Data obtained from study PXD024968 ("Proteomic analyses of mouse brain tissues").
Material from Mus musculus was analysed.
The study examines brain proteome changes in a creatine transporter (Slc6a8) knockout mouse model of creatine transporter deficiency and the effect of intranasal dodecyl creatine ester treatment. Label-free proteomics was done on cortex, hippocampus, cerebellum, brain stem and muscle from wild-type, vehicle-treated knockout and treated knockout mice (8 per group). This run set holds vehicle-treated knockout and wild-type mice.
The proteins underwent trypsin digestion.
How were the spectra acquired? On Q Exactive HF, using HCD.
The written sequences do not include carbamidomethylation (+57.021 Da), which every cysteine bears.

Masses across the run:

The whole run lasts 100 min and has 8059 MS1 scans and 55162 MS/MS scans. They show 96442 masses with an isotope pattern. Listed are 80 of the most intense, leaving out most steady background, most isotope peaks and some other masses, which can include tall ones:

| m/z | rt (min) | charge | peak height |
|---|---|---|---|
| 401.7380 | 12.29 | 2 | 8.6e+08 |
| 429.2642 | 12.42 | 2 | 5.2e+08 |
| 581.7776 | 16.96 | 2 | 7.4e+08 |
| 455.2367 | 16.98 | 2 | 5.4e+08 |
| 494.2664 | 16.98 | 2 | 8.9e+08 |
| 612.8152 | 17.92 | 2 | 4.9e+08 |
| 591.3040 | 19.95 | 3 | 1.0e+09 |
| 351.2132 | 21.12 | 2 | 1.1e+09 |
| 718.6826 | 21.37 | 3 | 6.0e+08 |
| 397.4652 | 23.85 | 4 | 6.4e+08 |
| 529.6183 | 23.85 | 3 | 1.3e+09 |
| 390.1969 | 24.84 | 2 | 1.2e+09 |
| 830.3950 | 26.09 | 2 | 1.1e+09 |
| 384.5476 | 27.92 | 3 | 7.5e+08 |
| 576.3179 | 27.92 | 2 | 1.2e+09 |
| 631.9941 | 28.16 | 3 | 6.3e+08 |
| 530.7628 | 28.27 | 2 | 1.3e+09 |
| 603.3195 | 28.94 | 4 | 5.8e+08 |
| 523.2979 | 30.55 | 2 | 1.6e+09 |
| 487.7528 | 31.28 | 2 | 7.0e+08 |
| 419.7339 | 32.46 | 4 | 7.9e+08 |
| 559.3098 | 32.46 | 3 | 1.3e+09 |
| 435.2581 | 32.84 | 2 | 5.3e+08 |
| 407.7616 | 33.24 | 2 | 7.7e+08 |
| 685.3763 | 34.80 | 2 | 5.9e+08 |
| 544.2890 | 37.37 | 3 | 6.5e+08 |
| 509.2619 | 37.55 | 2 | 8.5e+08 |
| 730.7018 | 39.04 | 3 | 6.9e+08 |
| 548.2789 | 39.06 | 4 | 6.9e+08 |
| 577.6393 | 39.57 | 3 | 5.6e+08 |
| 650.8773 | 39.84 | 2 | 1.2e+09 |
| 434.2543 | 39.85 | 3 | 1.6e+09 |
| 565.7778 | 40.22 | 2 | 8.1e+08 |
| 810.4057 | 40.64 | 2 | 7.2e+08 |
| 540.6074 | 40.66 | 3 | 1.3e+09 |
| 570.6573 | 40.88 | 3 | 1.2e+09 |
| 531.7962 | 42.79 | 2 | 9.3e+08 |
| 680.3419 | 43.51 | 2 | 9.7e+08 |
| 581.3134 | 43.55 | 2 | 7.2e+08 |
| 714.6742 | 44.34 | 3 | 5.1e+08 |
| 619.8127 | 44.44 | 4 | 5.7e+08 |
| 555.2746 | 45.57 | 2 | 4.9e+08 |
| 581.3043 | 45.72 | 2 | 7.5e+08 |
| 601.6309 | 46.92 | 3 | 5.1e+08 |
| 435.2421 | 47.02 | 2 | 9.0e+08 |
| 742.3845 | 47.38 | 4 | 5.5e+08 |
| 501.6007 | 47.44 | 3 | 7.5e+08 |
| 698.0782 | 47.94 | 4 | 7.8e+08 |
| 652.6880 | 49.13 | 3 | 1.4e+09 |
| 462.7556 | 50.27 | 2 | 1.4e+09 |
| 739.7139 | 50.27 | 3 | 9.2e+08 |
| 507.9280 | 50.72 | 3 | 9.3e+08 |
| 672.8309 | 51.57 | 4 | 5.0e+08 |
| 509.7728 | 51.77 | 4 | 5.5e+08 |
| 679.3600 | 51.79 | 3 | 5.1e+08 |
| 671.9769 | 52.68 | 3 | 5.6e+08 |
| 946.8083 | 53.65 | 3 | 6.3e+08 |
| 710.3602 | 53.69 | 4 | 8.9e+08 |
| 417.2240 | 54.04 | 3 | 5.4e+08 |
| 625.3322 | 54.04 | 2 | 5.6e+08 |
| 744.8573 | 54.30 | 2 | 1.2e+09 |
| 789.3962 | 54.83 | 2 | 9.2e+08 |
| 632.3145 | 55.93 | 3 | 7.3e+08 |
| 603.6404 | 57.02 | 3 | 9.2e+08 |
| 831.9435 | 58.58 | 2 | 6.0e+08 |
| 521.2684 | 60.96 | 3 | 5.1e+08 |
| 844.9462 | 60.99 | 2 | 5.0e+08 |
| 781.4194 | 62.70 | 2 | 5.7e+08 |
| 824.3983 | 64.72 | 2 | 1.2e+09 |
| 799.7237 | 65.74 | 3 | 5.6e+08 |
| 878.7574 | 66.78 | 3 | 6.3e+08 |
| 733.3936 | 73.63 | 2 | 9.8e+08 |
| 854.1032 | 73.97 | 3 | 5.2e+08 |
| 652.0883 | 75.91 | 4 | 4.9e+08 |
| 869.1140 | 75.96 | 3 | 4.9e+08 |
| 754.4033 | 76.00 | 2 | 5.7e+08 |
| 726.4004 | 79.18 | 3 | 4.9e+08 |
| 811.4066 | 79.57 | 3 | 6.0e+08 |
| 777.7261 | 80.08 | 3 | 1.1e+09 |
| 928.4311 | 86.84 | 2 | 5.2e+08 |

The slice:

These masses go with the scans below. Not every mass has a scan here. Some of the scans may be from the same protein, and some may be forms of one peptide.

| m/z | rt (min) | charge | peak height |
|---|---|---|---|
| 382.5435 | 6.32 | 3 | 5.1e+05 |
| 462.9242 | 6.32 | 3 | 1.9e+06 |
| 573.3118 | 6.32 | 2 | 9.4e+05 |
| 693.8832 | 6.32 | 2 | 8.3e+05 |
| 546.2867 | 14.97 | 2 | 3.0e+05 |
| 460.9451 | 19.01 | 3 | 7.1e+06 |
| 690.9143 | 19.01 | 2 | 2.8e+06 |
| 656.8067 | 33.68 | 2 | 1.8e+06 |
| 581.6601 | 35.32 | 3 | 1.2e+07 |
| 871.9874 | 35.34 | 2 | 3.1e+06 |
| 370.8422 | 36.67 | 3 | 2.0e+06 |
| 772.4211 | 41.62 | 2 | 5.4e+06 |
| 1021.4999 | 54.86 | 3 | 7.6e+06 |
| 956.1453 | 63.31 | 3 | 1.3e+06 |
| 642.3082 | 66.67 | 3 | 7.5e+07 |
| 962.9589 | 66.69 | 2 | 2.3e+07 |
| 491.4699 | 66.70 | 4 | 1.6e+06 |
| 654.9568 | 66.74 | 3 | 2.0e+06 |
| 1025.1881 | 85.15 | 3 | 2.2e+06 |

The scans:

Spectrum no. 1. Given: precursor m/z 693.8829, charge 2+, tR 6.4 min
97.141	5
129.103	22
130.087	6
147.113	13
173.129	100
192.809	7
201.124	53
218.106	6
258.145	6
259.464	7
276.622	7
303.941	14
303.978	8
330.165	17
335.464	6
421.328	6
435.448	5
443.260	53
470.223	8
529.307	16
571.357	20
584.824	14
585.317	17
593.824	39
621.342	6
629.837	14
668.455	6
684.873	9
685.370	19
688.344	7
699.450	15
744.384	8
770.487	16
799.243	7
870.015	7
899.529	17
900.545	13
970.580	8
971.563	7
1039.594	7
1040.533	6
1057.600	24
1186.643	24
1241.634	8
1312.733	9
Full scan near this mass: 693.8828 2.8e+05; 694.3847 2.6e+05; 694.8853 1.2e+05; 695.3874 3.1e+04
Match: TVESAEAKKPAQK, probability 99%
Labelled peaks:
97.141	5	?
129.103	22	y1-H2O
130.087	6	y1-NH3
147.113	13	y1
173.129	100	a2
192.809	7	?
201.124	53	b2
218.106	6	?
258.145	6	y2-NH3
259.464	7	?
276.622	7	?
303.941	14	?
303.978	8	?
330.165	17	b3
335.464	6	?
421.328	6	?
435.448	5	?
443.260	53	y4
470.223	8	b5-H2O
529.307	16	y10^2
571.357	20	y5
584.824	14	y11-H2O^2
585.317	17	y11-NH3^2
593.824	39	y11^2
621.342	6	?
629.837	14	?
668.455	6	?
684.873	9	parent-H2O^2
685.370	19	parent-NH3^2
688.344	7	?
699.450	15	y6
744.384	8	?
770.487	16	y7
799.243	7	?
870.015	7	?
899.529	17	y8
900.545	13	?
970.580	8	?
971.563	7	?
1039.594	7	y10-H2O
1040.533	6	?
1057.600	24	y10
1186.643	24	y11
1241.634	8	?
1312.733	9	?

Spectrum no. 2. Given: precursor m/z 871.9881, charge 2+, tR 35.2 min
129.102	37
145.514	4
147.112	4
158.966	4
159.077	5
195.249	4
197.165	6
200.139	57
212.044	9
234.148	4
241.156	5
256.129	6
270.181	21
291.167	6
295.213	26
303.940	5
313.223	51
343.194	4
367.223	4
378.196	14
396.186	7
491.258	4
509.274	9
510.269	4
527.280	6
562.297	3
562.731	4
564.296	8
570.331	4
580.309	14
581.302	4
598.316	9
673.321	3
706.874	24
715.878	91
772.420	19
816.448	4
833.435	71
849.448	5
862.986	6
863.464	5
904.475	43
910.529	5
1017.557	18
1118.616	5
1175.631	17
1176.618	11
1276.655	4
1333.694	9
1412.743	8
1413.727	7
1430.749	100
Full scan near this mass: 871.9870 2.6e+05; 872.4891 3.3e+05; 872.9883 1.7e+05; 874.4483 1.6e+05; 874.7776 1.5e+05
Match: AKIPGTGTLAPTASVSGSK, probability 99%
Labelled peaks:
129.102	37	y1-H2O
145.514	4	?
147.112	4	y1
158.966	4	?
159.077	5	internal GT
195.249	4	?
197.165	6	?
200.139	57	b2
212.044	9	?
234.148	4	y2
241.156	5	?
256.129	6	internal PGT
270.181	21	?
291.167	6	y3
295.213	26	b3-H2O
303.940	5	?
313.223	51	b3
343.194	4	?
367.223	4	?
378.196	14	y4
396.186	7	?
491.258	4	?
509.274	9	y11^2
510.269	4	?
527.280	6	internal PGTGTL
562.297	3	?
562.731	4	?
564.296	8	y6
570.331	4	?
580.309	14	?
581.302	4	?
598.316	9	?
673.321	3	?
706.874	24	y16-H2O^2
715.878	91	y16^2
772.420	19	y17^2
816.448	4	?
833.435	71	y9
849.448	5	?
862.986	6	parent-H2O^2
863.464	5	parent-NH3^2
904.475	43	y10
910.529	5	b10
1017.557	18	y11
1118.616	5	y12
1175.631	17	y13
1176.618	11	?
1276.655	4	y14
1333.694	9	y15
1412.743	8	y16-H2O
1413.727	7	y16-NH3
1430.749	100	y16

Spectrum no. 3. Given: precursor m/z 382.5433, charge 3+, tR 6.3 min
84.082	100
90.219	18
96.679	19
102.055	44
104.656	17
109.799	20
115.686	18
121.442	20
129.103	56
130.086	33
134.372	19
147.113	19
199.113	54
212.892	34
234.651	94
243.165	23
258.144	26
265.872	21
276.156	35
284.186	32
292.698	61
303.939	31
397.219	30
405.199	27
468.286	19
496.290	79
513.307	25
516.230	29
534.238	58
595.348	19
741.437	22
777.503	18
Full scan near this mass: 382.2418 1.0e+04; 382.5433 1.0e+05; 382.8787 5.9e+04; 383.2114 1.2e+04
Match: KREVVEEEK, probability 99%
Labelled peaks:
84.082	100	imm(K-NH3)
90.219	18	?
96.679	19	?
102.055	44	imm(E)
104.656	17	?
109.799	20	?
115.686	18	?
121.442	20	?
129.103	56	y1-H2O
130.086	33	y1-NH3
134.372	19	?
147.113	19	y1
199.113	54	b3-NH3^2
212.892	34	?
234.651	94	?
243.165	23	?
258.144	26	y2-H2O
265.872	21	?
276.156	35	y2
284.186	32	?
292.698	61	?
303.939	31	?
397.219	30	b3-NH3
405.199	27	y3
468.286	19	?
496.290	79	b4-NH3
513.307	25	b4
516.230	29	y4-H2O
534.238	58	y4
595.348	19	b5-NH3
741.437	22	b6
777.503	18	?

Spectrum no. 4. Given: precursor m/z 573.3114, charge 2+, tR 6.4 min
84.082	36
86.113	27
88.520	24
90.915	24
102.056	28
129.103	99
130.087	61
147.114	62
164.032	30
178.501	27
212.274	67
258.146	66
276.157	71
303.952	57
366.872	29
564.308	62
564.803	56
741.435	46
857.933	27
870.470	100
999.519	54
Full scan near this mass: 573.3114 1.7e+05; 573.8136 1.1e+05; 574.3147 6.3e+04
Same neutral mass as scan 3, in a different charge state and at about the same time. Shared peaks include scan 3's b6, y1 and y2.
Match: KREVVEEEK, probability 90%
Labelled peaks:
84.082	36	imm(K-NH3)
86.113	27	?
88.520	24	?
90.915	24	?
102.056	28	imm(E)
129.103	99	y1-H2O
130.087	61	y1-NH3
147.114	62	y1
164.032	30	?
178.501	27	?
212.274	67	?
258.146	66	y2-H2O
276.157	71	y2
303.952	57	?
366.872	29	?
564.308	62	parent-H2O^2
564.803	56	parent-NH3^2
741.435	46	b6
857.933	27	?
870.470	100	b7
999.519	54	b8

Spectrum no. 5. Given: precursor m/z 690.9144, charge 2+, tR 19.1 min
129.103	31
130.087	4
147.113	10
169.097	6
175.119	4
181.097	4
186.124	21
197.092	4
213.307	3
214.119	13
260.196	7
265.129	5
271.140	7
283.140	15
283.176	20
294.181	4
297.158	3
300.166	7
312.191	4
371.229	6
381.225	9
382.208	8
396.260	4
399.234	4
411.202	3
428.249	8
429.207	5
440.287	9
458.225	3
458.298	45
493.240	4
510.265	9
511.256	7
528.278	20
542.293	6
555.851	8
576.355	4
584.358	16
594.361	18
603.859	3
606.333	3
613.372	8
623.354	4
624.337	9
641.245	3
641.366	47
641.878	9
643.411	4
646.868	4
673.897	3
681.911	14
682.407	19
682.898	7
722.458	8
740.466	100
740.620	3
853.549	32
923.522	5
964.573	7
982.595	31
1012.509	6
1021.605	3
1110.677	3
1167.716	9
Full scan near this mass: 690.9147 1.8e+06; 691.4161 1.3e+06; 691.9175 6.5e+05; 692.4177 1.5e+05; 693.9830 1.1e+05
Match: VNGKELPGKPTIK, probability 99%
Labelled peaks:
129.103	31	y1-H2O
130.087	4	y1-NH3
147.113	10	y1
169.097	6	?
175.119	4	?
181.097	4	?
186.124	21	a2
197.092	4	b2-NH3
213.307	3	?
214.119	13	b2
260.196	7	y2
265.129	5	?
271.140	7	b3
283.140	15	?
283.176	20	internal PGK
294.181	4	internal PTI-H2O
297.158	3	?
300.166	7	internal NGK
312.191	4	internal PTI
371.229	6	internal KEL
381.225	9	b4-H2O
382.208	8	b4-NH3
396.260	4	internal LPGK
399.234	4	b4
411.202	3	?
428.249	8	internal GKEL
429.207	5	internal NGKE
440.287	9	y4-H2O
458.225	3	?
458.298	45	y4
493.240	4	?
510.265	9	b5-H2O
511.256	7	b5-NH3
528.278	20	b5
542.293	6	?
555.851	8	y10^2
576.355	4	?
584.358	16	y11^2
594.361	18	internal PGKPTI
603.859	3	?
606.333	3	?
613.372	8	?
623.354	4	b6-H2O
624.337	9	b6-NH3
641.245	3	?
641.366	47	b6
641.878	9	?
643.411	4	y6
646.868	4	?
673.897	3	?
681.911	14	parent-H2O^2
682.407	19	parent-NH3^2
682.898	7	?
722.458	8	y7-H2O
740.466	100	y7
740.620	3	?
853.549	32	y8
923.522	5	b9
964.573	7	y9-H2O
982.595	31	y9
1012.509	6	?
1021.605	3	?
1110.677	3	y10
1167.716	9	y11

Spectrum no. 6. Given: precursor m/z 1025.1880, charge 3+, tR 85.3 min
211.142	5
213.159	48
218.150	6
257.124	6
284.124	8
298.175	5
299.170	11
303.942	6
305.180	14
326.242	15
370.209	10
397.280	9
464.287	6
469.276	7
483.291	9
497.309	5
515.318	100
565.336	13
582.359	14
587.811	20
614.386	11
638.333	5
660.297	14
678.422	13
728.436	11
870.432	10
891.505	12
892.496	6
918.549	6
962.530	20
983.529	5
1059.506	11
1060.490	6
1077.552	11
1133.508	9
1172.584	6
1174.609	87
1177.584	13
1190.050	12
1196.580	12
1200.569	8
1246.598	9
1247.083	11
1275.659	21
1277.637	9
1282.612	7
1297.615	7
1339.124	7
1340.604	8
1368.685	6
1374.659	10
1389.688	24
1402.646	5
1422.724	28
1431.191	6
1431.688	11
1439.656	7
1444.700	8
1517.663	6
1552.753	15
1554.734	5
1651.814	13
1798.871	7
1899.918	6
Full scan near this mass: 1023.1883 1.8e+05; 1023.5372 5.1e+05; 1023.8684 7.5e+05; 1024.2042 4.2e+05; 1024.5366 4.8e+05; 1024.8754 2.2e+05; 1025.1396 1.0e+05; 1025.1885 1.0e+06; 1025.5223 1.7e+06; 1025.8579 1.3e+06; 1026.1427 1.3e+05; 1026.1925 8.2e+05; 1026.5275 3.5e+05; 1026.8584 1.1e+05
Match: unassigned

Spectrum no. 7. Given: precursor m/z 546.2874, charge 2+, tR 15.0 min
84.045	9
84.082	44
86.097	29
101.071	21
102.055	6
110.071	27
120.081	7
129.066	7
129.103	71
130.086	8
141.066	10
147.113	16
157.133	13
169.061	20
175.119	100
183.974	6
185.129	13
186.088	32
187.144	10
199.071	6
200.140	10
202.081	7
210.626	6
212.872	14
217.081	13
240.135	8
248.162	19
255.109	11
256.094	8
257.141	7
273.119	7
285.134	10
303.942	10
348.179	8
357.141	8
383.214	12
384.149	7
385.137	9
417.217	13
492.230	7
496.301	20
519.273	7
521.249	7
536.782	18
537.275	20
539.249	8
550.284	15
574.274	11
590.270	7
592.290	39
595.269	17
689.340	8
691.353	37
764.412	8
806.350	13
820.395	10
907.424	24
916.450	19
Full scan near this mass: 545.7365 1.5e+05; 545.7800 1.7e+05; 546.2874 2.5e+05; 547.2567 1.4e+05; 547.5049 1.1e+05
Match: QGSKVQESTK, probability 99%
Labelled peaks:
84.045	9	imm(E-H2O)
84.082	44	imm(K-NH3)
86.097	29	?
101.071	21	a1
102.055	6	imm(E)
110.071	27	?
120.081	7	?
129.066	7	?
129.103	71	y1-H2O
130.086	8	y1-NH3
141.066	10	?
147.113	16	y1
157.133	13	?
169.061	20	b2-NH3
175.119	100	?
183.974	6	?
185.129	13	?
186.088	32	b2
187.144	10	?
199.071	6	?
200.140	10	?
202.081	7	?
210.626	6	?
212.872	14	?
217.081	13	?
240.135	8	?
248.162	19	y2
255.109	11	b3-H2O
256.094	8	b3-NH3
257.141	7	?
273.119	7	b3
285.134	10	?
303.942	10	?
348.179	8	?
357.141	8	?
383.214	12	?
384.149	7	?
385.137	9	?
417.217	13	?
492.230	7	?
496.301	20	?
519.273	7	?
521.249	7	?
536.782	18	?
537.275	20	parent-H2O^2
539.249	8	?
550.284	15	?
574.274	11	y5-H2O
590.270	7	?
592.290	39	y5
595.269	17	?
689.340	8	?
691.353	37	y6
764.412	8	?
806.350	13	?
820.395	10	?
907.424	24	?
916.450	19	?

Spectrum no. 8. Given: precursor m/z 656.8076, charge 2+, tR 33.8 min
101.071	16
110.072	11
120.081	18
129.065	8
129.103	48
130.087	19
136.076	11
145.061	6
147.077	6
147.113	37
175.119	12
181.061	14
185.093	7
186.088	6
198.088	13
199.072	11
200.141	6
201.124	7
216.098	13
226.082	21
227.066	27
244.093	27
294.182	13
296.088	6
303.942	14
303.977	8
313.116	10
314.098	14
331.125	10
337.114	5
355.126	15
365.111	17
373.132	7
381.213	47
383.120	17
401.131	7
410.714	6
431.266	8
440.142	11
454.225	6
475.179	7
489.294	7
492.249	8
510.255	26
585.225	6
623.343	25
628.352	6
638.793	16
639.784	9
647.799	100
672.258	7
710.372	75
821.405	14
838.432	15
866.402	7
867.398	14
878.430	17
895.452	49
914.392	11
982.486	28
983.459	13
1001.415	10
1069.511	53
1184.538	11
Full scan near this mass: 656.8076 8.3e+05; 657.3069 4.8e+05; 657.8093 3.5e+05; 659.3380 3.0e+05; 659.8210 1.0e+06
Match: QDSSGQSLESFK, probability 99%
Labelled peaks:
101.071	16	a1
110.072	11	?
120.081	18	imm(F)
129.065	8	?
129.103	48	y1-H2O
130.087	19	y1-NH3
136.076	11	?
145.061	6	internal SG
147.077	6	?
147.113	37	y1
175.119	12	?
181.061	14	?
185.093	7	?
186.088	6	internal GQ
198.088	13	?
199.072	11	?
200.141	6	?
201.124	7	internal SL
216.098	13	a2
226.082	21	b2-H2O
227.066	27	b2-NH3
244.093	27	b2
294.182	13	y2
296.088	6	?
303.942	14	?
303.977	8	?
313.116	10	b3-H2O
314.098	14	b3-NH3
331.125	10	b3
337.114	5	?
355.126	15	?
365.111	17	?
373.132	7	?
381.213	47	y3
383.120	17	?
401.131	7	b4-NH3
410.714	6	y7-H2O^2
431.266	8	?
440.142	11	?
454.225	6	?
475.179	7	b5
489.294	7	?
492.249	8	y4-H2O
510.255	26	y4
585.225	6	b6-H2O
623.343	25	y5
628.352	6	?
638.793	16	?
639.784	9	?
647.799	100	parent-H2O^2
672.258	7	b7-H2O
710.372	75	y6
821.405	14	y7-NH3
838.432	15	y7
866.402	7	?
867.398	14	?
878.430	17	y8-NH3
895.452	49	y8
914.392	11	b9-H2O
982.486	28	y9
983.459	13	?
1001.415	10	b10-H2O
1069.511	53	y10
1184.538	11	y11

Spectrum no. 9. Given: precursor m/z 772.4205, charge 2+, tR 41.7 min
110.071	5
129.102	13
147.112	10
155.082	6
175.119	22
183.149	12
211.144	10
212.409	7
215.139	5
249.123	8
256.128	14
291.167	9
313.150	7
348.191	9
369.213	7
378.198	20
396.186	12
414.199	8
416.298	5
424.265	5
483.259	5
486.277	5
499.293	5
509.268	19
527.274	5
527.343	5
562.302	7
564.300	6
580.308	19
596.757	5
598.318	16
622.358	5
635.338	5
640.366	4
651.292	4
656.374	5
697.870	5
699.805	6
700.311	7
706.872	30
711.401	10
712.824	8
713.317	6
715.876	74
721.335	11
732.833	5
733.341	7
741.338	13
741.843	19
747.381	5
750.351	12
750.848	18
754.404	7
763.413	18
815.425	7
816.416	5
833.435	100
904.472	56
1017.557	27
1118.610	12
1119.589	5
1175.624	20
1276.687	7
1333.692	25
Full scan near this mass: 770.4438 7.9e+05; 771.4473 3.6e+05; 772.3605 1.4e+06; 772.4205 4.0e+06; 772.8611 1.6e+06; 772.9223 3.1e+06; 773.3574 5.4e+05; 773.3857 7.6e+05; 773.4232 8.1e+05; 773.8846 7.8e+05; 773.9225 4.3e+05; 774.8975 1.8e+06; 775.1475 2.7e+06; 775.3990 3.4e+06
Relative to scan 2, this peptide measures about 199.14 Da lighter. Shared peaks include scan 2's y6, y9, y10, y11, y12, y13, y15 and y16^2. Moved by the same mass: scan 2's b10 to 711.401 (b8 here).
Match: IPGTGTLAPTASVSGSK, probability 99%
Labelled peaks:
110.071	5	?
129.102	13	y1-H2O
147.112	10	y1
155.082	6	internal PG
175.119	22	?
183.149	12	a2
211.144	10	b2
212.409	7	?
215.139	5	internal TL
249.123	8	?
256.128	14	internal PGT
291.167	9	y3
313.150	7	internal PGTG
348.191	9	?
369.213	7	b4
378.198	20	y4
396.186	12	?
414.199	8	internal PGTGT
416.298	5	?
424.265	5	?
483.259	5	?
486.277	5	?
499.293	5	?
509.268	19	b6-H2O
527.274	5	?
527.343	5	?
562.302	7	?
564.300	6	y6
580.308	19	?
596.757	5	?
598.318	16	?
622.358	5	b7-H2O
635.338	5	y7
640.366	4	b7
651.292	4	?
656.374	5	?
697.870	5	?
699.805	6	?
700.311	7	?
706.872	30	y16-H2O^2
711.401	10	b8
712.824	8	?
713.317	6	?
715.876	74	y16^2
721.335	11	?
732.833	5	?
733.341	7	?
741.338	13	?
741.843	19	?
747.381	5	?
750.351	12	?
750.848	18	?
754.404	7	?
763.413	18	parent-H2O^2
815.425	7	y9-H2O
816.416	5	y9-NH3
833.435	100	y9
904.472	56	y10
1017.557	27	y11
1118.610	12	y12
1119.589	5	?
1175.624	20	y13
1276.687	7	y14
1333.692	25	y15

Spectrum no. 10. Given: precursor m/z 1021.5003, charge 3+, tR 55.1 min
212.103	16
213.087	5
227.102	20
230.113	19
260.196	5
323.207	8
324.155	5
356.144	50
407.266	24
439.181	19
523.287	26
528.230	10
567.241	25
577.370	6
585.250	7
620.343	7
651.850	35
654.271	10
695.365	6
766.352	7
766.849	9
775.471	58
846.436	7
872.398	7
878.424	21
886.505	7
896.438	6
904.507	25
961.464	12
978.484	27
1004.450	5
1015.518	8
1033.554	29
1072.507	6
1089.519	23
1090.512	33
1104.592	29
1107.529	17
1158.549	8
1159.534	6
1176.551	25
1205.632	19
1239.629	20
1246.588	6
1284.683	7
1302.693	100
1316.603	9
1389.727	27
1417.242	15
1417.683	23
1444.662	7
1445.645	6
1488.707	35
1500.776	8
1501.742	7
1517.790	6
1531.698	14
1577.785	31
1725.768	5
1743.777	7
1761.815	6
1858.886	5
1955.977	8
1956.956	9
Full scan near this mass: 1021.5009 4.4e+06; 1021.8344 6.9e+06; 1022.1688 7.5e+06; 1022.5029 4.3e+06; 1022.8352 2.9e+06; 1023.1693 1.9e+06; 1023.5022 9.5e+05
Match: QTPEEPPKEAPPEDQSPTAEEPTGIFLK, probability 99%
Labelled peaks:
212.103	16	b2-H2O
213.087	5	b2-NH3
227.102	20	internal PE
230.113	19	b2
260.196	5	y2
323.207	8	internal PPK
324.155	5	internal EPP
356.144	50	internal PEE
407.266	24	y3
439.181	19	b4-NH3
523.287	26	internal PPKEA
528.230	10	internal PTAEE
567.241	25	b5-H2O
577.370	6	y5
585.250	7	b5
620.343	7	internal PPKEAP
651.850	35	y12^2
654.271	10	internal PPEDQS
695.365	6	y13^2
766.352	7	?
766.849	9	?
775.471	58	y7
846.436	7	?
872.398	7	?
878.424	21	?
886.505	7	y8-H2O
896.438	6	?
904.507	25	y8
961.464	12	?
978.484	27	y18^2
1004.450	5	?
1015.518	8	?
1033.554	29	y9
1072.507	6	?
1089.519	23	b10-H2O
1090.512	33	b10-NH3
1104.592	29	y10
1107.529	17	b10
1158.549	8	?
1159.534	6	?
1176.551	25	?
1205.632	19	y11
1239.629	20	y23^2
1246.588	6	?
1284.683	7	y12-H2O
1302.693	100	y12
1316.603	9	?
1389.727	27	y13
1417.242	15	?
1417.683	23	?
1444.662	7	?
1445.645	6	?
1488.707	35	?
1500.776	8	?
1501.742	7	?
1517.790	6	y14
1531.698	14	?
1577.785	31	?
1725.768	5	?
1743.777	7	b16-NH3
1761.815	6	?
1858.886	5	?
1955.977	8	?
1956.956	9	?

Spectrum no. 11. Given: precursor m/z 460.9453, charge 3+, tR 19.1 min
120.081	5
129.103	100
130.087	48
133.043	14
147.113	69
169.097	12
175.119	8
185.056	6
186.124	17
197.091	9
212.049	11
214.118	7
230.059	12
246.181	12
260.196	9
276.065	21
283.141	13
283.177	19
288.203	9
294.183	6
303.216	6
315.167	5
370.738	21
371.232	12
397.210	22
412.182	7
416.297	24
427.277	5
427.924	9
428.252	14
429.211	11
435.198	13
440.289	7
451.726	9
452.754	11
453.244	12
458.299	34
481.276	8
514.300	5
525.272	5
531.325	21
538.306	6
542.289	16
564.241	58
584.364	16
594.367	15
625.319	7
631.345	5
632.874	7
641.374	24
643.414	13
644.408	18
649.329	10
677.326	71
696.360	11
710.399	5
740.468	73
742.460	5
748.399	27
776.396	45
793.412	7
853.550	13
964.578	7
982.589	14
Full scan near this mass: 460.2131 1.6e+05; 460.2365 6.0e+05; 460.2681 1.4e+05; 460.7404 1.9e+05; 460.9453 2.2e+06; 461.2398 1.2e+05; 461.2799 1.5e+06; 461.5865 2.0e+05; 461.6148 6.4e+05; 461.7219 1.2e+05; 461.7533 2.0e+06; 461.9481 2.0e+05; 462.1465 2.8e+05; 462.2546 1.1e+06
Same neutral mass as scan 5, in a different charge state and at about the same time. Recurring here: scan 5's y1, y2, y4, y6, y7, y8, y9 and y11^2.
Match: VNGKELPGKPTIK, probability 99%
Labelled peaks:
120.081	5	?
129.103	100	y1-H2O
130.087	48	y1-NH3
133.043	14	?
147.113	69	y1
169.097	12	?
175.119	8	?
185.056	6	?
186.124	17	a2
197.091	9	b2-NH3
212.049	11	?
214.118	7	b2
230.059	12	?
246.181	12	?
260.196	9	y2
276.065	21	?
283.141	13	?
283.177	19	internal PGK
288.203	9	?
294.183	6	?
303.216	6	?
315.167	5	internal GKE
370.738	21	y7^2
371.232	12	internal KEL
397.210	22	internal ELPG
412.182	7	?
416.297	24	?
427.277	5	y8^2
427.924	9	y12^3
428.252	14	internal GKEL
429.211	11	internal NGKE
435.198	13	?
440.289	7	y4-H2O
451.726	9	?
452.754	11	?
453.244	12	?
458.299	34	y4
481.276	8	internal PGKPT
514.300	5	?
525.272	5	?
531.325	21	?
538.306	6	?
542.289	16	?
564.241	58	?
584.364	16	y11^2
594.367	15	?
625.319	7	?
631.345	5	?
632.874	7	y12-NH3^2
641.374	24	?
643.414	13	y6
644.408	18	?
649.329	10	?
677.326	71	?
696.360	11	?
710.399	5	?
740.468	73	y7
742.460	5	?
748.399	27	?
776.396	45	?
793.412	7	?
853.550	13	y8
964.578	7	y9-H2O
982.589	14	y9

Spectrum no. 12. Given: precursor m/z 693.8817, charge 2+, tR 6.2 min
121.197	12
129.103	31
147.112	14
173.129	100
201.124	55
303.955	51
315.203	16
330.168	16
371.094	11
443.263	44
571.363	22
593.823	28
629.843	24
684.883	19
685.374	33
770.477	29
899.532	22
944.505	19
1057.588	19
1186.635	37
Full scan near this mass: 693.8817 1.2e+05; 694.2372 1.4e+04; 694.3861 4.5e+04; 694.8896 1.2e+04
The same precursor as scan 1 and at about the same time. Recurring here: scan 1's y1, y4, y5, y7, y8, y10, y11 and y11^2.
Match: TVESAEAKKPAQK, probability 99%
Labelled peaks:
121.197	12	?
129.103	31	y1-H2O
147.112	14	y1
173.129	100	a2
201.124	55	b2
303.955	51	?
315.203	16	?
330.168	16	b3
371.094	11	?
443.263	44	y4
571.363	22	y5
593.823	28	y11^2
629.843	24	?
684.883	19	parent-H2O^2
685.374	33	parent-NH3^2
770.477	29	y7
899.532	22	y8
944.505	19	b9
1057.588	19	y10
1186.635	37	y11

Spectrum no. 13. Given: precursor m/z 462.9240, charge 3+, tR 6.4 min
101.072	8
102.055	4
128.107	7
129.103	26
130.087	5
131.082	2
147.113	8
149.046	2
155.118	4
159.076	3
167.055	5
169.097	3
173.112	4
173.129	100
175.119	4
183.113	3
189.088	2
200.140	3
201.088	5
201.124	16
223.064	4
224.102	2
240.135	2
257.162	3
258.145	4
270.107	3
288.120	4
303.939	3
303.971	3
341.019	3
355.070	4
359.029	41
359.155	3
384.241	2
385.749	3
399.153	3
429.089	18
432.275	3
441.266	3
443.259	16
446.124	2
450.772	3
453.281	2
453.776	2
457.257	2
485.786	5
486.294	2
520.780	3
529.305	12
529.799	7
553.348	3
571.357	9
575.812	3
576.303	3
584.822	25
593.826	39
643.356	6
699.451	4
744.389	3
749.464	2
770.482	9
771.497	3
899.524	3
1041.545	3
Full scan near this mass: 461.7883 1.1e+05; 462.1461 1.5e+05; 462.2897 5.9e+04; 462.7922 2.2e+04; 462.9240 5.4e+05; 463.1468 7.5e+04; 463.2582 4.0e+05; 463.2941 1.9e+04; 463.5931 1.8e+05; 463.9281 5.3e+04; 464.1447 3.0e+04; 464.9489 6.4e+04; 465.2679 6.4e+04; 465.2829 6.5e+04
The same neutral mass as scan 1, at another charge and at about the same time. Recurring here: that scan's y1, y4, y5, y6, y7, y8, y10^2 and y11^2.
Match: TVESAEAKKPAQK, probability 99%
Labelled peaks:
101.072	8	imm(Q)
102.055	4	imm(E)
128.107	7	?
129.103	26	y1-H2O
130.087	5	y1-NH3
131.082	2	internal SA-CO
147.113	8	y1
149.046	2	?
155.118	4	?
159.076	3	internal SA
167.055	5	?
169.097	3	internal PA
173.112	4	?
173.129	100	a2
175.119	4	?
183.113	3	b2-H2O
189.088	2	?
200.140	3	internal AK
201.088	5	internal AE
201.124	16	b2
223.064	4	?
224.102	2	?
240.135	2	?
257.162	3	y2-H2O
258.145	4	y2-NH3
270.107	3	internal ESA-H2O
288.120	4	internal ESA
303.939	3	?
303.971	3	?
341.019	3	?
355.070	4	?
359.029	41	?
359.155	3	internal SAEA
384.241	2	?
385.749	3	y7^2
399.153	3	?
429.089	18	?
432.275	3	?
441.266	3	y8-H2O^2
443.259	16	y4
446.124	2	?
450.772	3	?
453.281	2	?
453.776	2	?
457.257	2	parent-NH3^3
485.786	5	y9^2
486.294	2	?
520.780	3	?
529.305	12	y10^2
529.799	7	?
553.348	3	?
571.357	9	y5
575.812	3	?
576.303	3	?
584.822	25	y11-H2O^2
593.826	39	y11^2
643.356	6	y12^2
699.451	4	y6
744.389	3	?
749.464	2	?
770.482	9	y7
771.497	3	?
899.524	3	y8
1041.545	3	b10

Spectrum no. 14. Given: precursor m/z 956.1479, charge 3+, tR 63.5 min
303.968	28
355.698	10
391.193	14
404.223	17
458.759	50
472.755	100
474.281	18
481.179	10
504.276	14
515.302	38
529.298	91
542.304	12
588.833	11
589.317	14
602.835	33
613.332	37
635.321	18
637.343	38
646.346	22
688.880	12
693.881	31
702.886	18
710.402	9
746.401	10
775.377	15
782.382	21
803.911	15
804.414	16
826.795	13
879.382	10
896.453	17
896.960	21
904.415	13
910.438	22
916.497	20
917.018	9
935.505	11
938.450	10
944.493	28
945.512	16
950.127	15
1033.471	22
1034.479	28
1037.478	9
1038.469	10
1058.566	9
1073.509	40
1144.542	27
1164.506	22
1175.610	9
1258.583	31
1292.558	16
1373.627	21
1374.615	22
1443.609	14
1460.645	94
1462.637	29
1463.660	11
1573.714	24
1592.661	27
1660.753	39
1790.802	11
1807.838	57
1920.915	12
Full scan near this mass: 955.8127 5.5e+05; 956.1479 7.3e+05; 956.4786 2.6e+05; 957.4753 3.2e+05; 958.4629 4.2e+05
Match: no confident match
Part of the spectrum fits: KRQEAPPHIFSISDNAYQFMLTDR [z=3] - y3 391.193, y4 504.276, b4 542.304, y5 635.321, y6 782.382, y8 1073.509, y9 1144.542, y10 1258.583, y12 1460.645, y14 1660.753, y15 1807.838, y16 1920.915

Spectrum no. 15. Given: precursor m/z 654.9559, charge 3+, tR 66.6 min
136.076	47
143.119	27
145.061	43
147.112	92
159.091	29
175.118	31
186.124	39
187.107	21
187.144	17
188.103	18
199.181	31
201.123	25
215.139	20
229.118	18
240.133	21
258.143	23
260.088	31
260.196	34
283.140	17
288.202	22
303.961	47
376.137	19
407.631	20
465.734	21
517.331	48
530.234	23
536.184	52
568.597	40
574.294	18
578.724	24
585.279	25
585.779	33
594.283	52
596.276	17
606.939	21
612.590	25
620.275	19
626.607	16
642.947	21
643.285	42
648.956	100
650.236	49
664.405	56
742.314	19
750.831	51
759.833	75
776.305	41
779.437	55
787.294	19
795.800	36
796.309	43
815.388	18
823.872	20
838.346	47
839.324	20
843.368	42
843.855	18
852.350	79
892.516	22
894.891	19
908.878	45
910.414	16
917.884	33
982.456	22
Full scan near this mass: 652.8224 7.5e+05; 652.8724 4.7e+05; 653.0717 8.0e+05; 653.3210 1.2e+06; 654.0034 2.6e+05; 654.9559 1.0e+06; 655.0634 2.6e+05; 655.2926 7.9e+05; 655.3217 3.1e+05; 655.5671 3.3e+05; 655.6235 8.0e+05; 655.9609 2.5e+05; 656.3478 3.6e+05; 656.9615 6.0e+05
Match: SGDGKSEDAGELDFSGLLK with a calcium ion in place of two protons (+37.947 Da) (unlocalised), probability 90%
Labelled peaks:
136.076	47	?
143.119	27	?
145.061	43	b2
147.112	92	y1
159.091	29	?
175.118	31	?
186.124	39	internal GK
187.107	21	?
187.144	17	y3^2
188.103	18	?
199.181	31	?
201.123	25	internal LD-CO
215.139	20	?
229.118	18	internal LD
240.133	21	internal SGL-H2O
258.143	23	internal SGL
260.088	31	b3
260.196	34	y2
283.140	17	?
288.202	22	?
303.961	47	?
376.137	19	?
407.631	20	b8^2
465.734	21	?
517.331	48	y5
530.234	23	?
536.184	52	b11^2
568.597	40	y16^3
574.294	18	?
578.724	24	?
585.279	25	?
585.779	33	?
594.283	52	?
596.276	17	?
606.939	21	y17^3
612.590	25	?
620.275	19	?
626.607	16	?
642.947	21	?
643.285	42	?
648.956	100	parent-H2O^3
650.236	49	b13^2
664.405	56	y6
742.314	19	?
750.831	51	y14-H2O^2
759.833	75	y14^2
776.305	41	?
779.437	55	y7
787.294	19	b16-NH3^2
795.800	36	b16^2
796.309	43	?
815.388	18	?
823.872	20	y15^2
838.346	47	?
839.324	20	?
843.368	42	?
843.855	18	?
852.350	79	b17^2
892.516	22	y8
894.891	19	?
908.878	45	b18^2
910.414	16	?
917.884	33	?
982.456	22	?

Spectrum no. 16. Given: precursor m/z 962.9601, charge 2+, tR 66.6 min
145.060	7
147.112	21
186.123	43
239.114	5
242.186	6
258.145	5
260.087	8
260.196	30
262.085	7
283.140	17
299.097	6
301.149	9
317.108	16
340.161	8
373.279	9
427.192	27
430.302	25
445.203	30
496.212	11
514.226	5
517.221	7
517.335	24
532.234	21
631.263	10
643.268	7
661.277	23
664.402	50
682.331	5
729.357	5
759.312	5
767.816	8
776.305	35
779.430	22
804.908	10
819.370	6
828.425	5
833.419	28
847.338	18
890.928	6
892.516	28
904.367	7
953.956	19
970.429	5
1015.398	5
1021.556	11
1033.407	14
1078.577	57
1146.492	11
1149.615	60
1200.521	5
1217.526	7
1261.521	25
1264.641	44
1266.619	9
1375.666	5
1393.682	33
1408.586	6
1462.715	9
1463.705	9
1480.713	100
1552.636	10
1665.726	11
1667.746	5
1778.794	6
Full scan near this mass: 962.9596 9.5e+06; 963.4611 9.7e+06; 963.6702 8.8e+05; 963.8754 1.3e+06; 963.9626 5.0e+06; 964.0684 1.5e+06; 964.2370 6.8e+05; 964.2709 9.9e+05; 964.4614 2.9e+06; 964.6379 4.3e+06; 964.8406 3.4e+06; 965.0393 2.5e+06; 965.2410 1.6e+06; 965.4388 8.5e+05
Compared with scan 15, the neutral mass is about 37.94 Da lighter. Shared peaks include that scan's b2, b3, y1, y2, y5, y6, y7 and y8. Shifted by that mass, divided by the ion's charge: that scan's b13^2 to 631.263, y15^2 to 804.908.
Match: SGDGKSEDAGELDFSGLLK, probability 99%
Labelled peaks:
145.060	7	b2
147.112	21	y1
186.123	43	internal GK
239.114	5	?
242.186	6	y2-H2O
258.145	5	internal SGL
260.087	8	b3
260.196	30	y2
262.085	7	?
283.140	17	?
299.097	6	b4-H2O
301.149	9	internal DGK
317.108	16	b4
340.161	8	?
373.279	9	y3
427.192	27	b5-H2O
430.302	25	y4
445.203	30	b5
496.212	11	?
514.226	5	b6-H2O
517.221	7	?
517.335	24	y5
532.234	21	b6
631.263	10	b13^2
643.268	7	b7-H2O
661.277	23	b7
664.402	50	y6
682.331	5	?
729.357	5	?
759.312	5	?
767.816	8	b16-H2O^2
776.305	35	b8
779.430	22	y7
804.908	10	y15^2
819.370	6	?
828.425	5	?
833.419	28	y16^2
847.338	18	b9
890.928	6	y17^2
892.516	28	y8
904.367	7	b10
953.956	19	parent-H2O^2
970.429	5	?
1015.398	5	b11-H2O
1021.556	11	y9
1033.407	14	b11
1078.577	57	y10
1146.492	11	b12
1149.615	60	y11
1200.521	5	?
1217.526	7	?
1261.521	25	b13
1264.641	44	y12
1266.619	9	?
1375.666	5	y13-H2O
1393.682	33	y13
1408.586	6	b14
1462.715	9	y14-H2O
1463.705	9	?
1480.713	100	y14
1552.636	10	b16
1665.726	11	b17
1667.746	5	?
1778.794	6	b18

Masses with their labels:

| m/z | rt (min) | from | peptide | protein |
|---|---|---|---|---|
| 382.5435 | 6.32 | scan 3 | KREVVEEEK | Mybpc2 |
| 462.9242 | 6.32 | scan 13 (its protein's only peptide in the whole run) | TVESAEAKKPAQK | Ttn (rests on one peptide) |
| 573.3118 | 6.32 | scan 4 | KREVVEEEK | Mybpc2 |
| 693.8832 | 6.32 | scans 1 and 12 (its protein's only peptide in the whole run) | TVESAEAKKPAQK | Ttn (rests on one peptide) |
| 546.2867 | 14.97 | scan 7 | QGSKVQESTK | a variant or close relative of Syncrip |
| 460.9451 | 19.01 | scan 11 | VNGKELPGKPTIK | Mybpc2 |
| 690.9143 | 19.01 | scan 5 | VNGKELPGKPTIK | Mybpc2 |
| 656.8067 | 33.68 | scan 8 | QDSSGQSLESFK | Mybpc2 |
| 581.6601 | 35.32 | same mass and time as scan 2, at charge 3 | AKIPGTGTLAPTASVSGSK | Rtn2 |
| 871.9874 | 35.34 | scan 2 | AKIPGTGTLAPTASVSGSK | Rtn2 |
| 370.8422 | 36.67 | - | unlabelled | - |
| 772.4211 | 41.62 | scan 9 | IPGTGTLAPTASVSGSK | Rtn2 |
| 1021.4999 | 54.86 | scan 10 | QTPEEPPKEAPPEDQSPTAEEPTGIFLK | Mybpc2 |
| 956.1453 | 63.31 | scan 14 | unlabelled | - |
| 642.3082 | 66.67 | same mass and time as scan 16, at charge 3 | SGDGKSEDAGELDFSGLLK | Mybpc2 |
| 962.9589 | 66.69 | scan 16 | SGDGKSEDAGELDFSGLLK | Mybpc2 |
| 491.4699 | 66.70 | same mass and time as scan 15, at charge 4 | SGDGKSEDAGELDFSGLLK + a calcium ion in place of two protons (+37.947 Da) (site open) | Mybpc2 |
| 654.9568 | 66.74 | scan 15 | SGDGKSEDAGELDFSGLLK with a calcium ion in place of two protons (+37.947 Da) (unlocalised) | Mybpc2 |
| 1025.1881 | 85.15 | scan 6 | unlabelled | - |

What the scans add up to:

- Scans 2 and 9: 2 peptides of Reticulon-2 (Rtn2, O70622). These scans cover residues 449-467 of its 471 residues.
- Scans 3, 4, 5, 8, 10, 11, 15 and 16: 5 peptides of Myosin-binding protein C, fast-type (Mybpc2, Q5XKE0). These scans cover residues 25-52, 71-83, 154-165 and 167-194 of its 1136 residues.